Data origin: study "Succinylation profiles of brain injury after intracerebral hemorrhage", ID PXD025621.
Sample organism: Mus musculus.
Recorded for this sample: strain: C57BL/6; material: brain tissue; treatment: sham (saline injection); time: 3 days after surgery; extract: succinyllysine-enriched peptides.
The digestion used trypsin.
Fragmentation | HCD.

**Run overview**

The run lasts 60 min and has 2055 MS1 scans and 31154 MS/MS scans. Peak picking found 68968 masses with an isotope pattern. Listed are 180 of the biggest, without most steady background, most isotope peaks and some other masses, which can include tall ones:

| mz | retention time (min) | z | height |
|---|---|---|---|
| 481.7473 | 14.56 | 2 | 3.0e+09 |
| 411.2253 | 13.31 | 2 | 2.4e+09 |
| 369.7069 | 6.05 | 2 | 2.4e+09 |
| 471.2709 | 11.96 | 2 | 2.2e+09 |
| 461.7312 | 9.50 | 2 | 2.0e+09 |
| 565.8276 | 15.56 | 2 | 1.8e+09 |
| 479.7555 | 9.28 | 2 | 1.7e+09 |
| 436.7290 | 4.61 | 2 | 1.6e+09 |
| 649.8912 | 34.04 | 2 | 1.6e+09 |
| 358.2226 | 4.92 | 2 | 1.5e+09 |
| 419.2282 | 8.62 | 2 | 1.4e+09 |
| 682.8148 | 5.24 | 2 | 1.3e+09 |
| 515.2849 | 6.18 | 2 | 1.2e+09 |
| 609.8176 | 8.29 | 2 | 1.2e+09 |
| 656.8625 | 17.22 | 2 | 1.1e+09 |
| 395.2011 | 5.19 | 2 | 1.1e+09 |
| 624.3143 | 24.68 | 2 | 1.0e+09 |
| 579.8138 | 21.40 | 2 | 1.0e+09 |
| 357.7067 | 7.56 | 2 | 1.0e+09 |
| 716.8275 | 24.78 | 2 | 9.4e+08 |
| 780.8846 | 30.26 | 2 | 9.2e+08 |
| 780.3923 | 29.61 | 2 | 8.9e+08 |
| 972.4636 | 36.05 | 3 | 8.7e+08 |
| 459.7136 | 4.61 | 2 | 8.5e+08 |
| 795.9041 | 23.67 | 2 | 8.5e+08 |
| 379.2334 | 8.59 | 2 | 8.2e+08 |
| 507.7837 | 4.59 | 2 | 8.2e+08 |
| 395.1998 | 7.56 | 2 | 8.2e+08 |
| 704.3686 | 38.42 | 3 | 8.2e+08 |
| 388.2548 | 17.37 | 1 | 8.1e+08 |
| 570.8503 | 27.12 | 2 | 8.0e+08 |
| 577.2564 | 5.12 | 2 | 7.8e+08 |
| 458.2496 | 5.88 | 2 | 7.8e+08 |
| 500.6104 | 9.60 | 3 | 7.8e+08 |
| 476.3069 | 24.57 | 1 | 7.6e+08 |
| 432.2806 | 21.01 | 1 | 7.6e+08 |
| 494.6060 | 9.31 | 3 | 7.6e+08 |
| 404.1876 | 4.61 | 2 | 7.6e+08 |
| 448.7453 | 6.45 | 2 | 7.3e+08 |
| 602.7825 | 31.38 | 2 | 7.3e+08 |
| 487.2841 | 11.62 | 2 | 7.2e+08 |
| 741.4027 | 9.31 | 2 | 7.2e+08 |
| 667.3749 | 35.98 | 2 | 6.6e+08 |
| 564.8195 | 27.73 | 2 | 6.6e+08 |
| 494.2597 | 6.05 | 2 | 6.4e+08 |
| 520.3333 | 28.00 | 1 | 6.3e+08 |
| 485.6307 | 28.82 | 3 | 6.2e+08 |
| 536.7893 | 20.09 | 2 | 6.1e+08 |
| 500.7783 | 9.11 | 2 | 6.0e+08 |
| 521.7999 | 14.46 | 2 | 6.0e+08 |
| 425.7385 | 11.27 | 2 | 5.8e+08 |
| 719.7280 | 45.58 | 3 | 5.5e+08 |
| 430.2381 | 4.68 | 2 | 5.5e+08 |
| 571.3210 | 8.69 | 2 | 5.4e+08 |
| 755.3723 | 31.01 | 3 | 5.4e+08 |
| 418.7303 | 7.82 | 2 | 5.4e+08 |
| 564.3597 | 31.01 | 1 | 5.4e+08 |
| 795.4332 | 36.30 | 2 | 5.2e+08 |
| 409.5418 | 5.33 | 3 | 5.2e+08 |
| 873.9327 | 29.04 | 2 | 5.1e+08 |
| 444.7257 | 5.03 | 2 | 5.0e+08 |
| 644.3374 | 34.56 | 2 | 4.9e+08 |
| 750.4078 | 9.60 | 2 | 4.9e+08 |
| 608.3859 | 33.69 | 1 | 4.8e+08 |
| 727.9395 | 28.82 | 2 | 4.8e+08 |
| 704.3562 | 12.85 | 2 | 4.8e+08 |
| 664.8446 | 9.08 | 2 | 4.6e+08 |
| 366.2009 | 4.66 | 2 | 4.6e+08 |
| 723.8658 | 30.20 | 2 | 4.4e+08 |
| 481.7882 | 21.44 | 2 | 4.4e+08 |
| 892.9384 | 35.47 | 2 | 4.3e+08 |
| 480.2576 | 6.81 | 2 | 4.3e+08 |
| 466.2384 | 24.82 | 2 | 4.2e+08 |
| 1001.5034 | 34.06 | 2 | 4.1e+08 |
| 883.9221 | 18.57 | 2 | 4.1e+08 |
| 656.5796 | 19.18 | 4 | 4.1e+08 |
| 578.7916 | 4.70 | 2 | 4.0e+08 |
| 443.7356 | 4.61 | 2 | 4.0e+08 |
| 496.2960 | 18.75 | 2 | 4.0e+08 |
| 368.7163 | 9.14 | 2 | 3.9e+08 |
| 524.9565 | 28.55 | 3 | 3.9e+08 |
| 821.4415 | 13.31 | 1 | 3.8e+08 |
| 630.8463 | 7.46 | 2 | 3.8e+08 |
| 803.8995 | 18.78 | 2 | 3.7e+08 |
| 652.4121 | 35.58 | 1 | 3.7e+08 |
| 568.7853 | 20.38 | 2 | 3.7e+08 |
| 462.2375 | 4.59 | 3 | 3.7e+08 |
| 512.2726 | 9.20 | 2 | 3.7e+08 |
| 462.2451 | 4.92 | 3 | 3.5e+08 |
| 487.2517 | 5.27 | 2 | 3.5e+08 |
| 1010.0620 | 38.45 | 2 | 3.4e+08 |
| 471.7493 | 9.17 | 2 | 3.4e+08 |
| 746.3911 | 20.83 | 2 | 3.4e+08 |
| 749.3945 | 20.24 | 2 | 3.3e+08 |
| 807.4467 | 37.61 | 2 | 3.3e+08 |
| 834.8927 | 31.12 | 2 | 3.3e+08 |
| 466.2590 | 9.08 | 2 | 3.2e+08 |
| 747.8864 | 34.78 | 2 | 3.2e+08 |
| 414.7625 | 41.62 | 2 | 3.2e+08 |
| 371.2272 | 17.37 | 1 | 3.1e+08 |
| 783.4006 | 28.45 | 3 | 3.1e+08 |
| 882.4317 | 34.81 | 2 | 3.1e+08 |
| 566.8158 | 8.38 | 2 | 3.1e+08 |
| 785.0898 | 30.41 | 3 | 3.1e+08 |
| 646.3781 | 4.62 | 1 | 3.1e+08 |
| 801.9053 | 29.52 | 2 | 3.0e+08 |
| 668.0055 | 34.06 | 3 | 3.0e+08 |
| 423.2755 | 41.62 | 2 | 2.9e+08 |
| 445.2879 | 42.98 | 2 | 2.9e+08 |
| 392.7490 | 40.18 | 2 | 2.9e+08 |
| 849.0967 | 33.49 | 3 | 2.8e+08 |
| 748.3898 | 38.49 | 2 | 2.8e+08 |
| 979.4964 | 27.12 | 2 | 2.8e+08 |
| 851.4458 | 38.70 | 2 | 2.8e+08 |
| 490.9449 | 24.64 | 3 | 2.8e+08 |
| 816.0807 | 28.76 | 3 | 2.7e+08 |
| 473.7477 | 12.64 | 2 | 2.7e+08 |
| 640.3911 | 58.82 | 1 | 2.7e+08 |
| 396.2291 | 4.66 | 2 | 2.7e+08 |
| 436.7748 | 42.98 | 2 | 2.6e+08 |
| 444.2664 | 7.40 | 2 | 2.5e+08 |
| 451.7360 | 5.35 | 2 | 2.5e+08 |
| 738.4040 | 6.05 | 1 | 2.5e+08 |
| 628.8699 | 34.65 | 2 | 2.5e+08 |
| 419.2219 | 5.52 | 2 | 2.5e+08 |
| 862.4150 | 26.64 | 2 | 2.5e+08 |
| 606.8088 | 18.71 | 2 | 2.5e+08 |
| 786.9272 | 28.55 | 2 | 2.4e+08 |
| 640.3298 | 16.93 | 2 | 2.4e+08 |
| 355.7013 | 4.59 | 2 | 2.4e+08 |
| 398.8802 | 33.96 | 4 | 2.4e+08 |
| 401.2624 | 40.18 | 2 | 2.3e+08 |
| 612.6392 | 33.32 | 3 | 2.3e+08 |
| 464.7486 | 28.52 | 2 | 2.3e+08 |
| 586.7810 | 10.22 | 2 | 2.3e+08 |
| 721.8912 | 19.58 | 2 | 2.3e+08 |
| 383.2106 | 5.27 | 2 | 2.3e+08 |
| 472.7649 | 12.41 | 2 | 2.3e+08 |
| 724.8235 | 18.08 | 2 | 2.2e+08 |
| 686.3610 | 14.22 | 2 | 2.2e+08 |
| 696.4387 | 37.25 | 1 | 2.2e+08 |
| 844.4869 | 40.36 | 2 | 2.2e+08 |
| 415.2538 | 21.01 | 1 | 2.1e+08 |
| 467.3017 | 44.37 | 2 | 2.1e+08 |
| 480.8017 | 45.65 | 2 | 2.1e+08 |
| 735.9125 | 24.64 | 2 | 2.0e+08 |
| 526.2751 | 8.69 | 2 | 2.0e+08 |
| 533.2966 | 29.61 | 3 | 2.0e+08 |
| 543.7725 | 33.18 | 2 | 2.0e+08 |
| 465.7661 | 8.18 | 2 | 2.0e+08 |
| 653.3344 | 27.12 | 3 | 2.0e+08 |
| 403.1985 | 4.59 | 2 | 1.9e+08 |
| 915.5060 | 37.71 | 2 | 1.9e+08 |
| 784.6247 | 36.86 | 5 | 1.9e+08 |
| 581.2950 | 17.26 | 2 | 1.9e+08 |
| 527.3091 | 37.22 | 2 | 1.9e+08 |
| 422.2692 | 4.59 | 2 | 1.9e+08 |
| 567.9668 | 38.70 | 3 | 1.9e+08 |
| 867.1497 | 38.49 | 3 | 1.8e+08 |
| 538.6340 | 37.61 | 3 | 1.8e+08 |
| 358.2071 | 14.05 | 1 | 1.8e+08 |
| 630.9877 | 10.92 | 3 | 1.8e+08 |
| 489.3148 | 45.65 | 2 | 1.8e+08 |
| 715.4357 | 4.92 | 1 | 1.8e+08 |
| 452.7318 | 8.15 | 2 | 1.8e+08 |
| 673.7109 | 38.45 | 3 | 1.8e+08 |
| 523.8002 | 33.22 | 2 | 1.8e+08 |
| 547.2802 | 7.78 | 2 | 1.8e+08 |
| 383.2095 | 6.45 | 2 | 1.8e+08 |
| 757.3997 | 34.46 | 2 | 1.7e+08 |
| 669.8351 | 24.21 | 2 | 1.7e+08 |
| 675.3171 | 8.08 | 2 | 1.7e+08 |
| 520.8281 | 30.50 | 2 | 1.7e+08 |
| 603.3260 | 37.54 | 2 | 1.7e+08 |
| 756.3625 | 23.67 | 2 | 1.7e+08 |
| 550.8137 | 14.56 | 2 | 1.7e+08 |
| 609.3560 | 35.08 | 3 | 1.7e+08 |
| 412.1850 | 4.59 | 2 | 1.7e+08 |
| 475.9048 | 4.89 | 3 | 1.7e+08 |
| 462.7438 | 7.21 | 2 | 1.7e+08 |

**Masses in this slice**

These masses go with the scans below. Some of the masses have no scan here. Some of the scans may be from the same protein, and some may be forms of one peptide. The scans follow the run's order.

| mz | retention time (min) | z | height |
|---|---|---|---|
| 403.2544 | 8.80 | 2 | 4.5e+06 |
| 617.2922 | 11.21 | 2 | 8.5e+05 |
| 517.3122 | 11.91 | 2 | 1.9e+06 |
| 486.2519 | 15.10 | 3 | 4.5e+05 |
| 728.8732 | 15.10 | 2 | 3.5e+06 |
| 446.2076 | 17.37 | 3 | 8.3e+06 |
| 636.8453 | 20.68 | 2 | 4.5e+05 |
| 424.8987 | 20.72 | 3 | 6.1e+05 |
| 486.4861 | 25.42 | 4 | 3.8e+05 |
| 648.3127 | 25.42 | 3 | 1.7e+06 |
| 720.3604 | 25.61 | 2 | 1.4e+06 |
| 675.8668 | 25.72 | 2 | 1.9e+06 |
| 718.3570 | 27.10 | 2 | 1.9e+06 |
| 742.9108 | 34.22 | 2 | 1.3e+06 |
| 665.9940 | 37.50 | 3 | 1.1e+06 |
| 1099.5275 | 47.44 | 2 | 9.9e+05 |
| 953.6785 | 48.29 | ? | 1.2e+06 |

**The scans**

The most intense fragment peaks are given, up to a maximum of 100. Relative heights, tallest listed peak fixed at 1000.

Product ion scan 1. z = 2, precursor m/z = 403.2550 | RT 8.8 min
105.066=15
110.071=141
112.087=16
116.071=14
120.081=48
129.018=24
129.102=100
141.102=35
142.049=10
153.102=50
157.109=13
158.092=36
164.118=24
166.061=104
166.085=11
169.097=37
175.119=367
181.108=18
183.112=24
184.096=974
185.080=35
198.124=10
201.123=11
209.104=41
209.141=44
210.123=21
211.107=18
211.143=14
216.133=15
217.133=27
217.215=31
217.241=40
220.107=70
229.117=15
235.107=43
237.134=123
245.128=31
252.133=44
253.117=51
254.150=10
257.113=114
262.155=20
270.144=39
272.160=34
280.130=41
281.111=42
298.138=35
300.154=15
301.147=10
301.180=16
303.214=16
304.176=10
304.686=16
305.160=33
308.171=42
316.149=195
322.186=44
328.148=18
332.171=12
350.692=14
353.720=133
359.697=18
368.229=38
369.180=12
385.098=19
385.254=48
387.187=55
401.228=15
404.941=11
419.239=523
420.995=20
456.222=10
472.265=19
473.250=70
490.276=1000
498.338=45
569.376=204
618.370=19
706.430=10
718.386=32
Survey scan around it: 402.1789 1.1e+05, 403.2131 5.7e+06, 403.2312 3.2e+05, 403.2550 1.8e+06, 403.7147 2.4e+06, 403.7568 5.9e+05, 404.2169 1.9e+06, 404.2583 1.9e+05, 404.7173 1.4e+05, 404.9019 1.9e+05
Fragment annotation: 110.071 imm(H) | 112.087 imm(R-NH3) | 157.109 y1-H2O | 158.092 y1-NH3 | 175.119 y1 | 209.141 a2 | 237.134 b2 | 308.171 b3 | 322.186 HAI internal | 353.720 y6²⁺ | 368.229 y3-NH3 | 385.254 y3 | 419.239 HAIP internal | 498.338 y4 | 569.376 y5 | 706.430 y6
Call: VHAIPLR
Probability correct: 80%
Runners-up: -

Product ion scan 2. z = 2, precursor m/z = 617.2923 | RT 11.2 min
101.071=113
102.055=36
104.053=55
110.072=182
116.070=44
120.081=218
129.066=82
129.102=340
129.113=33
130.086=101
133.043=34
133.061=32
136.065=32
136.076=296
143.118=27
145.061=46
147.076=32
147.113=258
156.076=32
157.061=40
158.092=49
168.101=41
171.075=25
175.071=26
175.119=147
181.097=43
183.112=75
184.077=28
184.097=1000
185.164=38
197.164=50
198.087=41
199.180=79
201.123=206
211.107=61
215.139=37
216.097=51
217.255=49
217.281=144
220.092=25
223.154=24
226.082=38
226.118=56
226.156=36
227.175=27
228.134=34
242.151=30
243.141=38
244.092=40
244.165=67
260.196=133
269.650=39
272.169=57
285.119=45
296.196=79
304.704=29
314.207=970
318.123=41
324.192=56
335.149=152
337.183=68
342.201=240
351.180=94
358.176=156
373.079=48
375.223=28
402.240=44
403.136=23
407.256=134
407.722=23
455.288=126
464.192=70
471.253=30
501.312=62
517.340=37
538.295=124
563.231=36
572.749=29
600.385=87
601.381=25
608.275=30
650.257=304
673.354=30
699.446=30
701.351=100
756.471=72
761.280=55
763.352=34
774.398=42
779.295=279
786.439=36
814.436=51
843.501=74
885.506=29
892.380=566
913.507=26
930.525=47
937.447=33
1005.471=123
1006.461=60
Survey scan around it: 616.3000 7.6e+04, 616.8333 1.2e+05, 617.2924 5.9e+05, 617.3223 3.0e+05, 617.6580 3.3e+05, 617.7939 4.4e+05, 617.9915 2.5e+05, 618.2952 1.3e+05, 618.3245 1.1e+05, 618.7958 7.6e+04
Fragment annotation: 102.055 imm(E) | 129.113 imm(R) | 133.043 imm(C(cam)) | 158.092 y1-NH3 | 175.119 y1 | 201.123 a1 | 314.207 a2 | 318.123 y2-NH3 | 324.192 b2-H2O | 335.149 y2 | 342.201 b2 | 455.288 b3 | 464.192 y3 | 650.257 y5 | 761.280 y6-H2O | 779.295 y6 | 892.380 y7 | 1005.471 y8
Call: K[+100.0160]LLEGEEC[+57.0215]R
Probability correct: 99%
Runners-up: -

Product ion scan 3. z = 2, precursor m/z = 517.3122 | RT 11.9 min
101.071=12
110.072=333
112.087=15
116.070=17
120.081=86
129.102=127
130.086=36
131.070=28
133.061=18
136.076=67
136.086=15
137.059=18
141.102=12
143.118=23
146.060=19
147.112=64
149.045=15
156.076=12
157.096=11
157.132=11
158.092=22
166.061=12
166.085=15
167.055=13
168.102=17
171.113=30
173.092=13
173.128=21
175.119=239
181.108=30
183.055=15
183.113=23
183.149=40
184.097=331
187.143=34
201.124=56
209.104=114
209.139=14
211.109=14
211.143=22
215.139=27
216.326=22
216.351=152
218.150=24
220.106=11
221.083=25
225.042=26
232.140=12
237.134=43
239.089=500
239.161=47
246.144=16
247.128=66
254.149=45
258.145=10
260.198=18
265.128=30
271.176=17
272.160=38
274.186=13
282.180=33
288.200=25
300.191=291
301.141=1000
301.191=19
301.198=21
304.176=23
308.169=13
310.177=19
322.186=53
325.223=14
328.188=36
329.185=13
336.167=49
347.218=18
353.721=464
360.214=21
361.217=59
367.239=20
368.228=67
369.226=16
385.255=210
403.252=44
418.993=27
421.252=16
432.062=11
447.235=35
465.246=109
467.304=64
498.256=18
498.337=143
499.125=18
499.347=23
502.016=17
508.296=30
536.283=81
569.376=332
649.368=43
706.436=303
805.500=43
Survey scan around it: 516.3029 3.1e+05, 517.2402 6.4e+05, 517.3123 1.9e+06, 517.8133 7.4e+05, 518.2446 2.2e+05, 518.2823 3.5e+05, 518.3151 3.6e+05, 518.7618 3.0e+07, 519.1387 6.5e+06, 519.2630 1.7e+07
Fragment annotation: 110.072 imm(H) | 112.087 imm(R-NH3) | 158.092 y1-NH3 | 175.119 y1 | 181.108 HA-CO internal | 183.149 IP-CO internal | 201.124 a1 | 209.104 HA internal | 209.139 VH-CO internal | 211.143 IP internal | 237.134 VH internal | 271.176 y2-NH3 | 282.180 AIP internal | 288.200 y2 | 300.191 a2 | 308.169 VHA internal | 310.177 b2-H2O | 322.186 HAI internal | 328.188 b2 | 353.721 y6²⁺ | 368.228 y3-NH3 | 385.255 y3 | 403.252 y7²⁺ | 421.252 b7-H2O²⁺ | 447.235 b3-H2O | 465.246 b3 | 498.337 y4 | 536.283 b4 | 569.376 y5 | 649.368 b5 | 706.436 y6 | 805.500 y7
Call: K[+100.0160]VHAIPLR
Probability correct: 90%
Runners-up: -

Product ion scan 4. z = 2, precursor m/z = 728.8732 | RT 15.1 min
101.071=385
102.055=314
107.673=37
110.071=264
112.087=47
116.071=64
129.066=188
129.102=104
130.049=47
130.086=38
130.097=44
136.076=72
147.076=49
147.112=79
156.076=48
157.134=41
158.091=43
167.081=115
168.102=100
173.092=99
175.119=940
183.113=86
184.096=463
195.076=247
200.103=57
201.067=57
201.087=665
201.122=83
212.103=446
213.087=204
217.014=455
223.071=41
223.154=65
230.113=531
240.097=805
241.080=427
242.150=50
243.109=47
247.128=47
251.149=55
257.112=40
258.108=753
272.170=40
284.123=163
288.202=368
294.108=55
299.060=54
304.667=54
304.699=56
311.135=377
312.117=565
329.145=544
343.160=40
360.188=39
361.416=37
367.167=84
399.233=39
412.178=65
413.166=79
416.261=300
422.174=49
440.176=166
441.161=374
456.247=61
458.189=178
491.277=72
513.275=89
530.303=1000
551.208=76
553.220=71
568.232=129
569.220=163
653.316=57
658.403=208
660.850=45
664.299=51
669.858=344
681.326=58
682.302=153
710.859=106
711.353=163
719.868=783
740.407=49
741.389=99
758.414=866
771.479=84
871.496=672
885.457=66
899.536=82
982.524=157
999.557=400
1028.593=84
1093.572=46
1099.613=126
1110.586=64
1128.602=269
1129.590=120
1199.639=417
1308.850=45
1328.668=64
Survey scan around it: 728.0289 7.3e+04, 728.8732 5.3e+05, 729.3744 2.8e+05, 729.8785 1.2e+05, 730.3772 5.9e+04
Fragment annotation: 101.071 a1 | 102.055 imm(E) | 112.087 imm(R-NH3) | 158.091 y1-NH3 | 173.092 EA-CO internal | 175.119 y1 | 201.087 EA internal | 230.113 a2 | 240.097 b2-H2O | 241.080 b2-NH3 | 242.150 QL internal | 243.109 NQ internal | 258.108 b2 | 288.202 y2 | 311.135 b3-H2O | 312.117 b3-NH3 | 329.145 b3 | 343.160 K[+100.0160]N internal | 399.233 y3-NH3 | 416.261 y3 | 440.176 b4-H2O | 441.161 b4-NH3 | 456.247 LK[+100.0160]N internal | 458.189 b4 | 513.275 y4-NH3 | 530.303 y4 | 568.232 b5-H2O | 569.220 b5-NH3 | 681.326 b6-H2O | 682.302 b6-NH3 | 719.868 precursor-H2O²⁺ | 741.389 y5-NH3 | 758.414 y5 | 871.496 y6 | 982.524 y7-NH3 | 999.557 y7 | 1110.586 y8-H2O | 1128.602 y8 | 1199.639 y9 | 1328.668 y10
Call: QEAEQLK[+100.0160]NQIR
Probability correct: 99%
Runners-up: -

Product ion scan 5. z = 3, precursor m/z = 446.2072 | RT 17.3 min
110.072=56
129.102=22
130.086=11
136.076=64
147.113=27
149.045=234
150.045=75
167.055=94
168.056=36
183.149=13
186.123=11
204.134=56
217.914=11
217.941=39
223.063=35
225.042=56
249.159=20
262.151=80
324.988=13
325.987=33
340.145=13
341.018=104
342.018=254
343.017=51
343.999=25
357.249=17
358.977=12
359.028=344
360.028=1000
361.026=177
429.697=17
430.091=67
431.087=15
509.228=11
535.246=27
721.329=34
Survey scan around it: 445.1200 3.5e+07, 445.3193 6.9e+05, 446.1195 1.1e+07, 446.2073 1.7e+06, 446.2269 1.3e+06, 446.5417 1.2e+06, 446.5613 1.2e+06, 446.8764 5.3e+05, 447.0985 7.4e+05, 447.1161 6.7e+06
Fragment annotation: 110.072 imm(H) | 136.076 imm(Y) | 249.159 a2 | 262.151 y2 | 429.697 y7²⁺ | 535.246 y5 | 721.329 y6
Call: IYAMHWGTDSR
Probability correct: 70%
Runners-up: -

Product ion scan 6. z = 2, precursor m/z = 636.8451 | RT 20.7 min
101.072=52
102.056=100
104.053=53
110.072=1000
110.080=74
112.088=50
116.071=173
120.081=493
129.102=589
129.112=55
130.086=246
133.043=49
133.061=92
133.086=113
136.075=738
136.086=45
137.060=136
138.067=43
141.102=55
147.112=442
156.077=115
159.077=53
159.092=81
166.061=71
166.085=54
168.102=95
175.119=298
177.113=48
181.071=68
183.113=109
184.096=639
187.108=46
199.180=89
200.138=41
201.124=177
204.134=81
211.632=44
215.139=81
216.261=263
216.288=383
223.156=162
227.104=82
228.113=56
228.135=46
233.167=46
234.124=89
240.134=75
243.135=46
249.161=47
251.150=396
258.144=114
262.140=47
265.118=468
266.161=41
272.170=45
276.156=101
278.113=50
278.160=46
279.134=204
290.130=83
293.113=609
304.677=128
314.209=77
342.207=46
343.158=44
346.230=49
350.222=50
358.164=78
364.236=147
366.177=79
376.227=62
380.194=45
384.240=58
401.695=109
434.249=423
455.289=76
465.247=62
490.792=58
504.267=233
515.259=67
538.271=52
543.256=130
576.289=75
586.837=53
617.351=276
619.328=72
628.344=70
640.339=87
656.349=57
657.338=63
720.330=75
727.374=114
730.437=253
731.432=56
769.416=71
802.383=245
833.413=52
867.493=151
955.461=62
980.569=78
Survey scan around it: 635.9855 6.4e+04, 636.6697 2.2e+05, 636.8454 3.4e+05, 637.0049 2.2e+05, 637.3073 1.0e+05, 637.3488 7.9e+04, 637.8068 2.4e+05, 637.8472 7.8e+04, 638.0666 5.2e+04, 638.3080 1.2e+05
Fragment annotation: 102.056 imm(E) | 110.072 imm(H) | 129.102 y1-H2O | 130.086 y1-NH3 | 136.075 imm(Y) | 147.112 y1 | 258.144 y2-H2O | 265.118 a2 | 276.156 y2 | 293.113 b2 | 364.236 IHL internal | 380.194 EIH internal | 434.249 y6²⁺ | 455.289 LIK[+100.0160] internal | 490.792 y7²⁺ | 504.267 y3 | 515.259 a4 | 543.256 b4 | 617.351 y4 | 628.344 precursor-NH3²⁺ | 656.349 b5 | 730.437 y5 | 769.416 b6 | 867.493 y6 | 980.569 y7
Call: YEIHLIK[+100.0160]EK
Probability correct: 99%
Runners-up: -

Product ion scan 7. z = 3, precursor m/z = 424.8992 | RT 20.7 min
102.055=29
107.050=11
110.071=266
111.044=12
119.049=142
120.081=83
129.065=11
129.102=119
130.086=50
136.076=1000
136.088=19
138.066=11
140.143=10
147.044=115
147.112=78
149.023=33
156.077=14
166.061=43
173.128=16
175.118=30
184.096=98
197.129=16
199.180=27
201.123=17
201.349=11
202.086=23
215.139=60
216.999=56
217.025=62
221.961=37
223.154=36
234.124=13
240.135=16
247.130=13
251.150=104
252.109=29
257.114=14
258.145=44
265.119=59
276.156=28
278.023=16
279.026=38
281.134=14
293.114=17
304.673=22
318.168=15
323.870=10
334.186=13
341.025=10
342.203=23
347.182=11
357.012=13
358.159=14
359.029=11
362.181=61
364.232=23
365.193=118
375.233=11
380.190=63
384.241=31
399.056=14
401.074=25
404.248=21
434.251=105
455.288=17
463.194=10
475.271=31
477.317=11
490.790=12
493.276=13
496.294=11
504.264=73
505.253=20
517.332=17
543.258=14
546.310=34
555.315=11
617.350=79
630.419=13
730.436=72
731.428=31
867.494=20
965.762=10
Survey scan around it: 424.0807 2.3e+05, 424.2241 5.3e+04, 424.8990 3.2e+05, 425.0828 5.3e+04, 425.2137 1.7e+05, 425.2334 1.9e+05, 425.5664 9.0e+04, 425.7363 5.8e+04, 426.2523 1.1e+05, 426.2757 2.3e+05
Same neutral mass as scan 6, at another charge and at about the same time. Recurring here: that scan's y1, y2, y3, y4, y5, y6, y6²⁺ and y7²⁺.
Fragment annotation: 102.055 imm(E) | 110.071 imm(H) | 129.102 y1-H2O | 130.086 y1-NH3 | 136.076 imm(Y) | 147.112 y1 | 223.154 IH-CO internal | 251.150 IH internal | 258.145 y2-H2O | 265.119 a2 | 276.156 y2 | 293.114 b2 | 342.203 IK[+100.0160] internal | 358.159 K[+100.0160]E internal | 362.181 EIH-H2O internal | 364.232 IHL internal | 380.190 EIH internal | 434.251 y6²⁺ | 455.288 LIK[+100.0160] internal | 477.317 IHLI internal | 490.790 y7²⁺ | 493.276 EIHL internal | 504.264 y3 | 543.258 b4 | 546.310 y8-H2O²⁺ | 555.315 y8²⁺ | 617.350 y4 | 730.436 y5 | 867.494 y6
Call: YEIHLIK[+100.0160]EK
Probability correct: 99%
Runners-up: -

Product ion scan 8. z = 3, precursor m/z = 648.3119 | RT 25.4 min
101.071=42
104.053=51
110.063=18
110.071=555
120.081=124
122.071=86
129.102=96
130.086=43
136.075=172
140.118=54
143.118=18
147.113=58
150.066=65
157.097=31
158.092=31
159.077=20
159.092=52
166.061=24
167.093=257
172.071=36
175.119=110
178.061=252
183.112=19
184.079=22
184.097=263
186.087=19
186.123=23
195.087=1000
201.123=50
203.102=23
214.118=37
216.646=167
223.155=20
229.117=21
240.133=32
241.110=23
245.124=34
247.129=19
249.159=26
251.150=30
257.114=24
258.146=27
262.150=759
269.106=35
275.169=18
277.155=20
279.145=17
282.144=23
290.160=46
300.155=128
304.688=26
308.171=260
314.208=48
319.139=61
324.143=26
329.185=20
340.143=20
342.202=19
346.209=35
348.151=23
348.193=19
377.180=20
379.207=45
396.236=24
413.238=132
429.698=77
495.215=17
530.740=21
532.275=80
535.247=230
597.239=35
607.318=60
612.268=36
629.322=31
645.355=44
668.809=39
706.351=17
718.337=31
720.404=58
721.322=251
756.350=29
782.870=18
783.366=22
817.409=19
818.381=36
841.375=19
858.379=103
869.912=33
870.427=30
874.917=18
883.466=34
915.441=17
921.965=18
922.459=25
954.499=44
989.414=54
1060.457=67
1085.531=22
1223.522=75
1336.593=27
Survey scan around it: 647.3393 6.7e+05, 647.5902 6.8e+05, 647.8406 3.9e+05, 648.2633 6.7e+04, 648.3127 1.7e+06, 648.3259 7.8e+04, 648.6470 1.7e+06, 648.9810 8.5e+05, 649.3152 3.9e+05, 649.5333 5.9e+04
Fragment annotation: 104.053 imm(M) | 110.071 imm(H) | 136.075 imm(Y) | 158.092 y1-NH3 | 159.077 GT internal | 159.092 imm(W) | 167.093 a2 | 175.119 y1 | 195.087 b2 | 223.155 HL-CO internal | 241.110 MH-CO internal | 245.124 y2-NH3 | 249.159 IY-CO internal | 251.150 HL internal | 262.150 y2 | 269.106 MH internal | 277.155 IY internal | 290.160 b3-H2O | 300.155 AK[+100.0160] internal | 308.171 b3 | 314.208 K[+100.0160]I-CO internal | 324.143 HW internal | 340.143 AMH internal | 342.202 K[+100.0160]I internal | 348.193 IYA internal | 377.180 y3 | 379.207 b4 | 413.238 LAK[+100.0160] internal | 429.698 y7²⁺ | 495.215 y8²⁺ | 530.740 y9²⁺ | 535.247 y5 | 607.318 b5 | 612.268 y10²⁺ | 668.809 y11²⁺ | 720.404 b6 | 721.322 y6 | 782.870 y12²⁺ | 783.366 y12²⁺ iso1 | 818.381 y13²⁺ | 858.379 y7 | 874.917 y14²⁺ | 883.466 b7 | 954.499 b8 | 989.414 y8 | 1060.457 y9 | 1085.531 b9 | 1223.522 y10 | 1336.593 y11
Call: GHLAK[+100.0160]IYAMHWGTDSR
Probability correct: 99%
Runners-up: -

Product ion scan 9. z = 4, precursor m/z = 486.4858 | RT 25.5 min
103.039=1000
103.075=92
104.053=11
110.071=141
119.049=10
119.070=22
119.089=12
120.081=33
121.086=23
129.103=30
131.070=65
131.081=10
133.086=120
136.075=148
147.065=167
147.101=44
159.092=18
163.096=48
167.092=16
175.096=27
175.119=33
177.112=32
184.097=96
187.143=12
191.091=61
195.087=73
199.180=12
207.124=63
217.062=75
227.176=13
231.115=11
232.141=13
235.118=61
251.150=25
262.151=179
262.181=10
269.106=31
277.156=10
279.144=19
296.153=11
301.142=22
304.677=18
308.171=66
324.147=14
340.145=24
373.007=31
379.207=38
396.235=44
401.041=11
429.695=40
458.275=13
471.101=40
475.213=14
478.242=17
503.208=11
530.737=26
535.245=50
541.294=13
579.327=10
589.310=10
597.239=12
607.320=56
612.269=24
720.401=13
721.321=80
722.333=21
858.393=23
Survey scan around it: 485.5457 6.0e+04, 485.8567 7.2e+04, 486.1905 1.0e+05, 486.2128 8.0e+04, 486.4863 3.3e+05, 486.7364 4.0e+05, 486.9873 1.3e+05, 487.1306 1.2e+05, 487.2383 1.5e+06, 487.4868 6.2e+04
The same neutral mass as scan 8, in a different charge state and at about the same time. Recurring here: scan 8's y1, y2, y5, y6, y7, y7²⁺, y9²⁺ and y10²⁺.
Fragment annotation: 104.053 imm(M) | 110.071 imm(H) | 136.075 imm(Y) | 159.092 imm(W) | 167.092 a2 | 175.119 y1 | 195.087 b2 | 262.151 y2 | 308.171 b3 | 340.145 AMH internal | 379.207 b4 | 429.695 y7²⁺ | 503.208 YAMH internal | 530.737 y9²⁺ | 535.245 y5 | 579.327 a5 | 589.310 b5-H2O | 607.320 b5 | 612.269 y10²⁺ | 720.401 b6 | 721.321 y6 | 858.393 y7
Call: GHLAK[+100.0160]IYAMHWGTDSR
Probability correct: 99%
Runners-up: -

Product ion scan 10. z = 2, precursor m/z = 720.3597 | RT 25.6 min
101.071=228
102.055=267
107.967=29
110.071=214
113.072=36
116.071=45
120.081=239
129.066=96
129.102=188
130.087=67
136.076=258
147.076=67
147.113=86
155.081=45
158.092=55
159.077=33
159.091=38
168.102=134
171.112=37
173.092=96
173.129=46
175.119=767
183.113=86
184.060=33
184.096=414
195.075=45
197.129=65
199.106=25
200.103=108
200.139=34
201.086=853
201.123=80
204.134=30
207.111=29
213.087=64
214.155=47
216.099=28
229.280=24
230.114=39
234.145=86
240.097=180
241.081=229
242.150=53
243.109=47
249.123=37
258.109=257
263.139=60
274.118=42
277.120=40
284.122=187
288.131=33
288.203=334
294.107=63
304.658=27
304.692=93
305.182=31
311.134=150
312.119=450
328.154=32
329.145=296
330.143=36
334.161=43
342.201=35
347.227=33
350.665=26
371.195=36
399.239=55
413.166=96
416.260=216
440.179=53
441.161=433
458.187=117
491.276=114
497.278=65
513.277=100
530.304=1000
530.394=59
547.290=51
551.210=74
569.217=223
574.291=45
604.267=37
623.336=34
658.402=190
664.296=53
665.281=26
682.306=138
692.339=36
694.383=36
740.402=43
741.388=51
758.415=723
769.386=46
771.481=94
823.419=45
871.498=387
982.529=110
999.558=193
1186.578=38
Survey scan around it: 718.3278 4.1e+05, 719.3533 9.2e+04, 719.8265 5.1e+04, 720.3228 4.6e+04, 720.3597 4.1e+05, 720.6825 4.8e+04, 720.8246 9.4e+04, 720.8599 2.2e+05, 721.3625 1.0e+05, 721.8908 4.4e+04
Compared with scan 4, this peptide measures about 17.03 Da lighter. Recurring here: scan 4's y1, y2, y3, y4, y5, y6 and y7. Moved by the same mass: scan 4's b2 to 241.081, b3 to 312.119, b4 to 441.161.
Fragment annotation: 101.071 imm(Q) | 102.055 imm(E) | 158.092 y1-NH3 | 173.092 EA-CO internal | 175.119 y1 | 201.086 EA internal | 213.087 a2 | 214.155 QL-CO internal | 230.114 EQ-CO internal | 240.097 EQ-H2O internal | 241.081 b2 | 242.150 QL internal | 243.109 NQ internal | 258.109 EQ internal | 284.122 a3 | 288.203 y2 | 294.107 b3-H2O | 311.134 AEQ-H2O internal | 312.119 b3 | 329.145 AEQ internal | 342.201 LK[+100.0160] internal | 371.195 y5-NH3²⁺ | 399.239 y3-NH3 | 413.166 a4 | 416.260 y3 | 441.161 b4 | 458.187 EAEQ internal | 513.277 y4-NH3 | 530.304 y4 | 551.210 b5-H2O | 569.217 b5 | 664.296 b6-H2O | 665.281 b6-NH3 | 682.306 b6 | 741.388 y5-NH3 | 758.415 y5 | 871.498 y6 | 982.529 y7-NH3 | 999.558 y7
Call: [-17.0265]-QEAEQLK[+100.0160]NQIR
Probability correct: 99%
Runners-up: -

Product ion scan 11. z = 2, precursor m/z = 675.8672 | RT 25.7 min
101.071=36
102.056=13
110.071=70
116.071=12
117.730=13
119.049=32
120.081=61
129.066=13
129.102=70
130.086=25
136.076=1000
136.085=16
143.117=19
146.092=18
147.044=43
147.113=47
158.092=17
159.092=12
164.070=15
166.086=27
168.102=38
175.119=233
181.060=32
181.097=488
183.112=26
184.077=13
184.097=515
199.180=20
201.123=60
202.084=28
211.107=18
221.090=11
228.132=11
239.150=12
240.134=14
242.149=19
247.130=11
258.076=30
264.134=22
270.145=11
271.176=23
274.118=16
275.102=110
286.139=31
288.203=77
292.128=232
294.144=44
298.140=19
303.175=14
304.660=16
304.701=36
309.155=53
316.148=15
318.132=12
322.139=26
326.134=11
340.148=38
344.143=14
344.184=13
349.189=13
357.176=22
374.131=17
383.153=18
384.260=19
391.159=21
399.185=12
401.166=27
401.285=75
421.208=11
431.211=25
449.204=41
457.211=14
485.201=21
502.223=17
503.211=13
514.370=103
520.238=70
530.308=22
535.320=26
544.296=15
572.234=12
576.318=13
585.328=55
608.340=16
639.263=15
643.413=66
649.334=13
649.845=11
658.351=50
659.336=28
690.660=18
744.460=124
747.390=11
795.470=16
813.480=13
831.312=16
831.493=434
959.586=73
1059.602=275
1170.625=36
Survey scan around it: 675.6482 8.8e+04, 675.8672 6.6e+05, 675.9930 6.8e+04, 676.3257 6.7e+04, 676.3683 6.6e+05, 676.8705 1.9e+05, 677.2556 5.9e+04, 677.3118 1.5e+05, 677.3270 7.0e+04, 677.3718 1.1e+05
Fragment annotation: 101.071 imm(Q) | 102.056 imm(E) | 136.076 imm(Y) | 158.092 y1-NH3 | 175.119 y1 | 264.134 a2 | 271.176 y2-NH3 | 274.118 b2-H2O | 275.102 b2-NH3 | 288.203 y2 | 292.128 b2 | 298.140 K[+100.0160]S-H2O internal | 316.148 K[+100.0160]S internal | 318.132 STE internal | 344.184 TEL internal | 357.176 QK[+100.0160] internal | 384.260 y3-NH3 | 401.285 y3 | 431.211 STEL internal | 503.211 b3-NH3 | 514.370 y4 | 520.238 b3 | 530.308 y8²⁺ | 585.328 y9-H2O²⁺ | 643.413 y5 | 744.460 y6 | 813.480 y7-H2O | 831.493 y7 | 1059.602 y8 | 1170.625 y9-NH3
Call: YQK[+100.0160]STELLIR
Probability correct: 99%
Runners-up: -

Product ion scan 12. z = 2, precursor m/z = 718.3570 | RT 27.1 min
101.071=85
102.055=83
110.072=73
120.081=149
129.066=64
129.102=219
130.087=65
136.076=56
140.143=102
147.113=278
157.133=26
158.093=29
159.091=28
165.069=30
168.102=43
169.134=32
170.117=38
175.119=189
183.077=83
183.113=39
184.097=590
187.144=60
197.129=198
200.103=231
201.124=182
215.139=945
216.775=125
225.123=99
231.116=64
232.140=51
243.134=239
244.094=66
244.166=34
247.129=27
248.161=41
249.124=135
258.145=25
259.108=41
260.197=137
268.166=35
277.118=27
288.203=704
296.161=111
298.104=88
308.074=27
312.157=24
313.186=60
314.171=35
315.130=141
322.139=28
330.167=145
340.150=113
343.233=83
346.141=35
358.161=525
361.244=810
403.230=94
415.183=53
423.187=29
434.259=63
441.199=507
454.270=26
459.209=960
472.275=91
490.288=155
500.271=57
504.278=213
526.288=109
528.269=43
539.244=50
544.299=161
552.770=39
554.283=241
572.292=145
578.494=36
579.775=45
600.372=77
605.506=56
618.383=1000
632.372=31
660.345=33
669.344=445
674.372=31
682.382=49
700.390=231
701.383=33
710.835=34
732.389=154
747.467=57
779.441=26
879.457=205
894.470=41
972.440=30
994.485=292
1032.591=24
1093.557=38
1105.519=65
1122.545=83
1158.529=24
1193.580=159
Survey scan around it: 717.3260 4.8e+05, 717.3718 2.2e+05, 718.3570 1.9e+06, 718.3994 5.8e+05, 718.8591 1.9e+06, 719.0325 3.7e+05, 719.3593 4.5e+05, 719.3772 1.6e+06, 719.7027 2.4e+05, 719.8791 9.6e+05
Fragment annotation: 101.071 imm(Q) | 102.055 a1 | 120.081 imm(F) | 158.093 y1-NH3 | 175.119 y1 | 215.139 a2 | 225.123 b2-H2O | 243.134 b2 | 288.203 y2 | 296.161 b3-H2O | 312.157 TDL-H2O internal | 313.186 IAQ internal | 314.171 b3 | 315.130 AQD internal | 330.167 TDL internal | 403.230 y3 | 504.278 y4 | 539.244 b5-H2O | 552.770 y8-H2O²⁺ | 732.389 y5 | 879.457 y6 | 994.485 y7 | 1105.519 y8-NH3 | 1122.545 y8 | 1193.580 y9
Call: EIAQDFK[+100.0160]TDLR
Probability correct: 99%
Runners-up: -

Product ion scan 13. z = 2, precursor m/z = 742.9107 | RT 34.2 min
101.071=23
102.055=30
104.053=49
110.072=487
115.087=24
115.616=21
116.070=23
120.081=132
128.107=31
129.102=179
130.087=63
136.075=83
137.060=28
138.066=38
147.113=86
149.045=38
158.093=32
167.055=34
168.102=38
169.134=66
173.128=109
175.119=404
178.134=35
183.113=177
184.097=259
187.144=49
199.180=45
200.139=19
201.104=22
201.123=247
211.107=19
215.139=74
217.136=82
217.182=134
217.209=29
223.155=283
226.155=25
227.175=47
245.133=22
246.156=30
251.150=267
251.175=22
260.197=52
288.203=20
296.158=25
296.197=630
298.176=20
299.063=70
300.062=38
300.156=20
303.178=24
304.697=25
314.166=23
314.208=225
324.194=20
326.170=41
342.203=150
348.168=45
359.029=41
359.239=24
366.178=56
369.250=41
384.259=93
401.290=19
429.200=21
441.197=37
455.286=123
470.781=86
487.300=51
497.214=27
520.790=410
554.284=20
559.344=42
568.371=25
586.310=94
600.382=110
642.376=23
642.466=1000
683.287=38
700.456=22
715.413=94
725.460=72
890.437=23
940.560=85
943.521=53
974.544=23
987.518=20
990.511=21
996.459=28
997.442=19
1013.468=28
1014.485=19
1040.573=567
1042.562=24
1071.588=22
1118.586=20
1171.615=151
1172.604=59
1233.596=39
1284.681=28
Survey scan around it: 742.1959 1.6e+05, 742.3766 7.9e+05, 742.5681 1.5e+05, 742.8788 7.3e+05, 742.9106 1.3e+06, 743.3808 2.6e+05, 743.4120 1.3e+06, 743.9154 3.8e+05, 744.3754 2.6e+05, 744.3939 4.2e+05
Fragment annotation: 101.071 imm(Q) | 104.053 imm(M) | 158.093 y1-NH3 | 173.128 a2 | 175.119 y1 | 183.113 b2-H2O | 201.123 b2 | 246.156 y2 | 296.197 b3-H2O | 314.208 b3 | 359.239 y3 | 441.197 PK[+100.0160]D internal | 487.300 y4 | 520.790 y8²⁺ | 554.284 PK[+100.0160]DI internal | 586.310 y9²⁺ | 600.382 y5 | 715.413 y6 | 943.521 y7 | 1040.573 y8 | 1171.615 y9
Call: VTIMPK[+100.0160]DIQLAR
Probability correct: 99%
Runners-up: -

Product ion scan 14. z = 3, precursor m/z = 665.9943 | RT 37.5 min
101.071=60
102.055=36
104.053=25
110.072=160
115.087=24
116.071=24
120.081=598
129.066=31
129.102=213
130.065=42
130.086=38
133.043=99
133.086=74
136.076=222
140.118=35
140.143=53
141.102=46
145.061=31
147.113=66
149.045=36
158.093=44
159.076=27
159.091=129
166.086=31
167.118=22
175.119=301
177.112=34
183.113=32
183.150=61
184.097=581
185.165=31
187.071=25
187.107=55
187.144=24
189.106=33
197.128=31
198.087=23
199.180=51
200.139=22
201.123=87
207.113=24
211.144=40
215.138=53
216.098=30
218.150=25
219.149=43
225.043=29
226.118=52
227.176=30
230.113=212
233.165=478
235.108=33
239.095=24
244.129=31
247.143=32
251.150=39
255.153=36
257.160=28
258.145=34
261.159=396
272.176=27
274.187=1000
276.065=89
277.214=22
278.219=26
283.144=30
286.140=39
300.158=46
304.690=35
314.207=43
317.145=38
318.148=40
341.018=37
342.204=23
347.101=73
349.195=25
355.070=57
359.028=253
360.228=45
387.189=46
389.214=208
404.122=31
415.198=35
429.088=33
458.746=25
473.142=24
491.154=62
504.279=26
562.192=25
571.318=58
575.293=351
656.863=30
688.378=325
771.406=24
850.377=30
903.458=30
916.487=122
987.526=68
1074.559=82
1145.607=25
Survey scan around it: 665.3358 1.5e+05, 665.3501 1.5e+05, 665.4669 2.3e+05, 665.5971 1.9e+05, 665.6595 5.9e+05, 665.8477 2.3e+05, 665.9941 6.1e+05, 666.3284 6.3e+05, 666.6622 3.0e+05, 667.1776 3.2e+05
Fragment annotation: 101.071 GA-CO internal | 120.081 imm(F) | 129.066 GA internal | 133.043 imm(C(cam)) | 145.061 SG internal | 158.093 y1-NH3 | 159.076 AS internal | 159.091 imm(W) | 175.119 y1 | 187.071 DA internal | 187.107 VS internal | 198.087 SGA-H2O internal | 216.098 SGA internal | 219.149 FV-CO internal | 226.118 VSG-H2O internal | 230.113 ASA internal | 233.165 a2 | 244.129 VSG internal | 247.143 FV internal | 257.160 y2-NH3 | 261.159 b2 | 274.187 y2 | 276.065 C[+57.0215]D internal | 314.207 K[+100.0160]L-CO internal | 342.204 K[+100.0160]L internal | 347.101 AC[+57.0215]D internal | 360.228 b3 | 387.189 SAK[+100.0160] internal | 389.214 y3 | 404.122 GAC[+57.0215]D internal | 415.198 LWD internal | 458.746 y6²⁺ | 504.279 b5 | 575.293 y4 | 688.378 y5 | 850.377 b8 | 916.487 y6 | 987.526 y7 | 1074.559 y8
Call: LFVSGAC[+57.0215]DASAK[+100.0160]LWDVR with an M+1 precursor
Probability correct: 90%
Runners-up: -

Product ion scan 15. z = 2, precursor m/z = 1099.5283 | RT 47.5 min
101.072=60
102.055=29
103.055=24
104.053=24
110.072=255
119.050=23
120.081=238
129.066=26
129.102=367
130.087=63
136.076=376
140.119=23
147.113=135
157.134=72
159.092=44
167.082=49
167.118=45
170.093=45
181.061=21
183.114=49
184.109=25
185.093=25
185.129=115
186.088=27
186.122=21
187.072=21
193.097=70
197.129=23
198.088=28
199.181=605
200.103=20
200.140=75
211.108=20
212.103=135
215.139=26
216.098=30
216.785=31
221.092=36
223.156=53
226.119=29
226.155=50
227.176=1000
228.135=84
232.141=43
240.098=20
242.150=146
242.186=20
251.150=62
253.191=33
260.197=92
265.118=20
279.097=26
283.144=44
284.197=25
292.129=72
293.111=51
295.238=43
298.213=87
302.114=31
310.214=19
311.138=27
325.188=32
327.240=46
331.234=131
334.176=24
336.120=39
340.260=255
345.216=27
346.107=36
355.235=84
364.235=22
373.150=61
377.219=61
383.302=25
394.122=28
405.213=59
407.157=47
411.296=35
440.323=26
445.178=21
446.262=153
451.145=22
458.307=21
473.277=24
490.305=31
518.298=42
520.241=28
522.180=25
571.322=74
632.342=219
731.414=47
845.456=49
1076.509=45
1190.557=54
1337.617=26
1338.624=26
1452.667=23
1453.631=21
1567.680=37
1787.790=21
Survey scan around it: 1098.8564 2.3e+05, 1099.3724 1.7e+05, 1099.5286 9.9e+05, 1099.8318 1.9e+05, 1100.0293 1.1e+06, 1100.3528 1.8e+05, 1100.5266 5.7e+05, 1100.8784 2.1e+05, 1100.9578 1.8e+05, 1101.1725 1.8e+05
Fragment annotation: 120.081 imm(F) | 136.076 imm(Y) | 159.092 imm(W) | 199.181 a2 | 200.140 y2-H2O | 227.176 b2 | 242.150 LAG internal | 292.129 AGY internal | 298.213 LLA internal | 331.234 y3 | 336.120 GYD internal | 340.260 b3 | 355.235 LLAG internal | 373.150 WDA internal | 383.302 a4 | 394.122 YDD internal | 405.213 LAGY internal | 407.157 AGYD internal | 411.296 b4 | 451.145 GYDD internal | 1076.509 y9 | 1190.557 y10 | 1337.617 y11 | 1338.624 y11 iso1 | 1452.667 y12 | 1567.680 y13 | 1787.790 y15
Call: LLLAGYDDFNC[+57.0215]NVWDALKA
Probability correct: 95%
Runners-up: -

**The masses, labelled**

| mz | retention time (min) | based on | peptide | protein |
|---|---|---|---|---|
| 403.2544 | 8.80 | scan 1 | VHAIPLR (uncertain) | Gnb1 (or a close relative), if the peptide is right |
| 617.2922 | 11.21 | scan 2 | K[+100.0160]LLEGEEC[+57.0215]R | KRT2 of Homo sapiens (or a close relative), a contaminant |
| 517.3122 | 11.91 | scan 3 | K[+100.0160]VHAIPLR | Gnb1 (or a close relative) |
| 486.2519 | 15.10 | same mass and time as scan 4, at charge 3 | QEAEQLK[+100.0160]NQIR | Gnb1 |
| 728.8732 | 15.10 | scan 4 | QEAEQLK[+100.0160]NQIR | Gnb1 |
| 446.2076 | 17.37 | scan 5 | IYAMHWGTDSR (uncertain) | Gnb1 (or a close relative), if the peptide is right |
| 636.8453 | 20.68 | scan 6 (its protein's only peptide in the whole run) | YEIHLIK[+100.0160]EK | L1cam (rests on one peptide) |
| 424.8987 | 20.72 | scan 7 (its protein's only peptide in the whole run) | YEIHLIK[+100.0160]EK | L1cam (rests on one peptide) |
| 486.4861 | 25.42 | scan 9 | GHLAK[+100.0160]IYAMHWGTDSR | Gnb1 (or a close relative) |
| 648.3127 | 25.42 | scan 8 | GHLAK[+100.0160]IYAMHWGTDSR | Gnb1 (or a close relative) |
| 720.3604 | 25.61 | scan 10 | [-17.0265]-QEAEQLK[+100.0160]NQIR | Gnb1 |
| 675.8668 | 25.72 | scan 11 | YQK[+100.0160]STELLIR | H3-3a (or a close relative) |
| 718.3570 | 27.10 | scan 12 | EIAQDFK[+100.0160]TDLR | H3-3a (or a close relative) |
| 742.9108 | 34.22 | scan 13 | VTIMPK[+100.0160]DIQLAR | H3-3a (or a close relative) |
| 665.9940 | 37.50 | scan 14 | LFVSGAC[+57.0215]DASAK[+100.0160]LWDVR with an M+1 precursor | Gnb1 |
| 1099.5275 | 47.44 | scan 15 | LLLAGYDDFNC[+57.0215]NVWDALKA | Gnb1 |
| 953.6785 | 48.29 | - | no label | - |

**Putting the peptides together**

- Scans 3, 4, 8, 9, 10, 14 and 15: 5 peptides of Guanine nucleotide-binding protein G(I)/G(S)/G(T) subunit beta-1 (Gnb1, P62874). These scans cover residues 9-19, 53-68, 89-96, 198-214 and 284-302 of its 340 residues. 2 of the peptides could also come from a close relative. Scans 1 and 5 may belong here too.
- Scans 11, 12 and 13: 3 peptides of Histone H3.3 (H3-3a, P84244). These scans cover residues 55-64, 74-84 and 118-129 of its 136 residues. Each could also come from a close relative.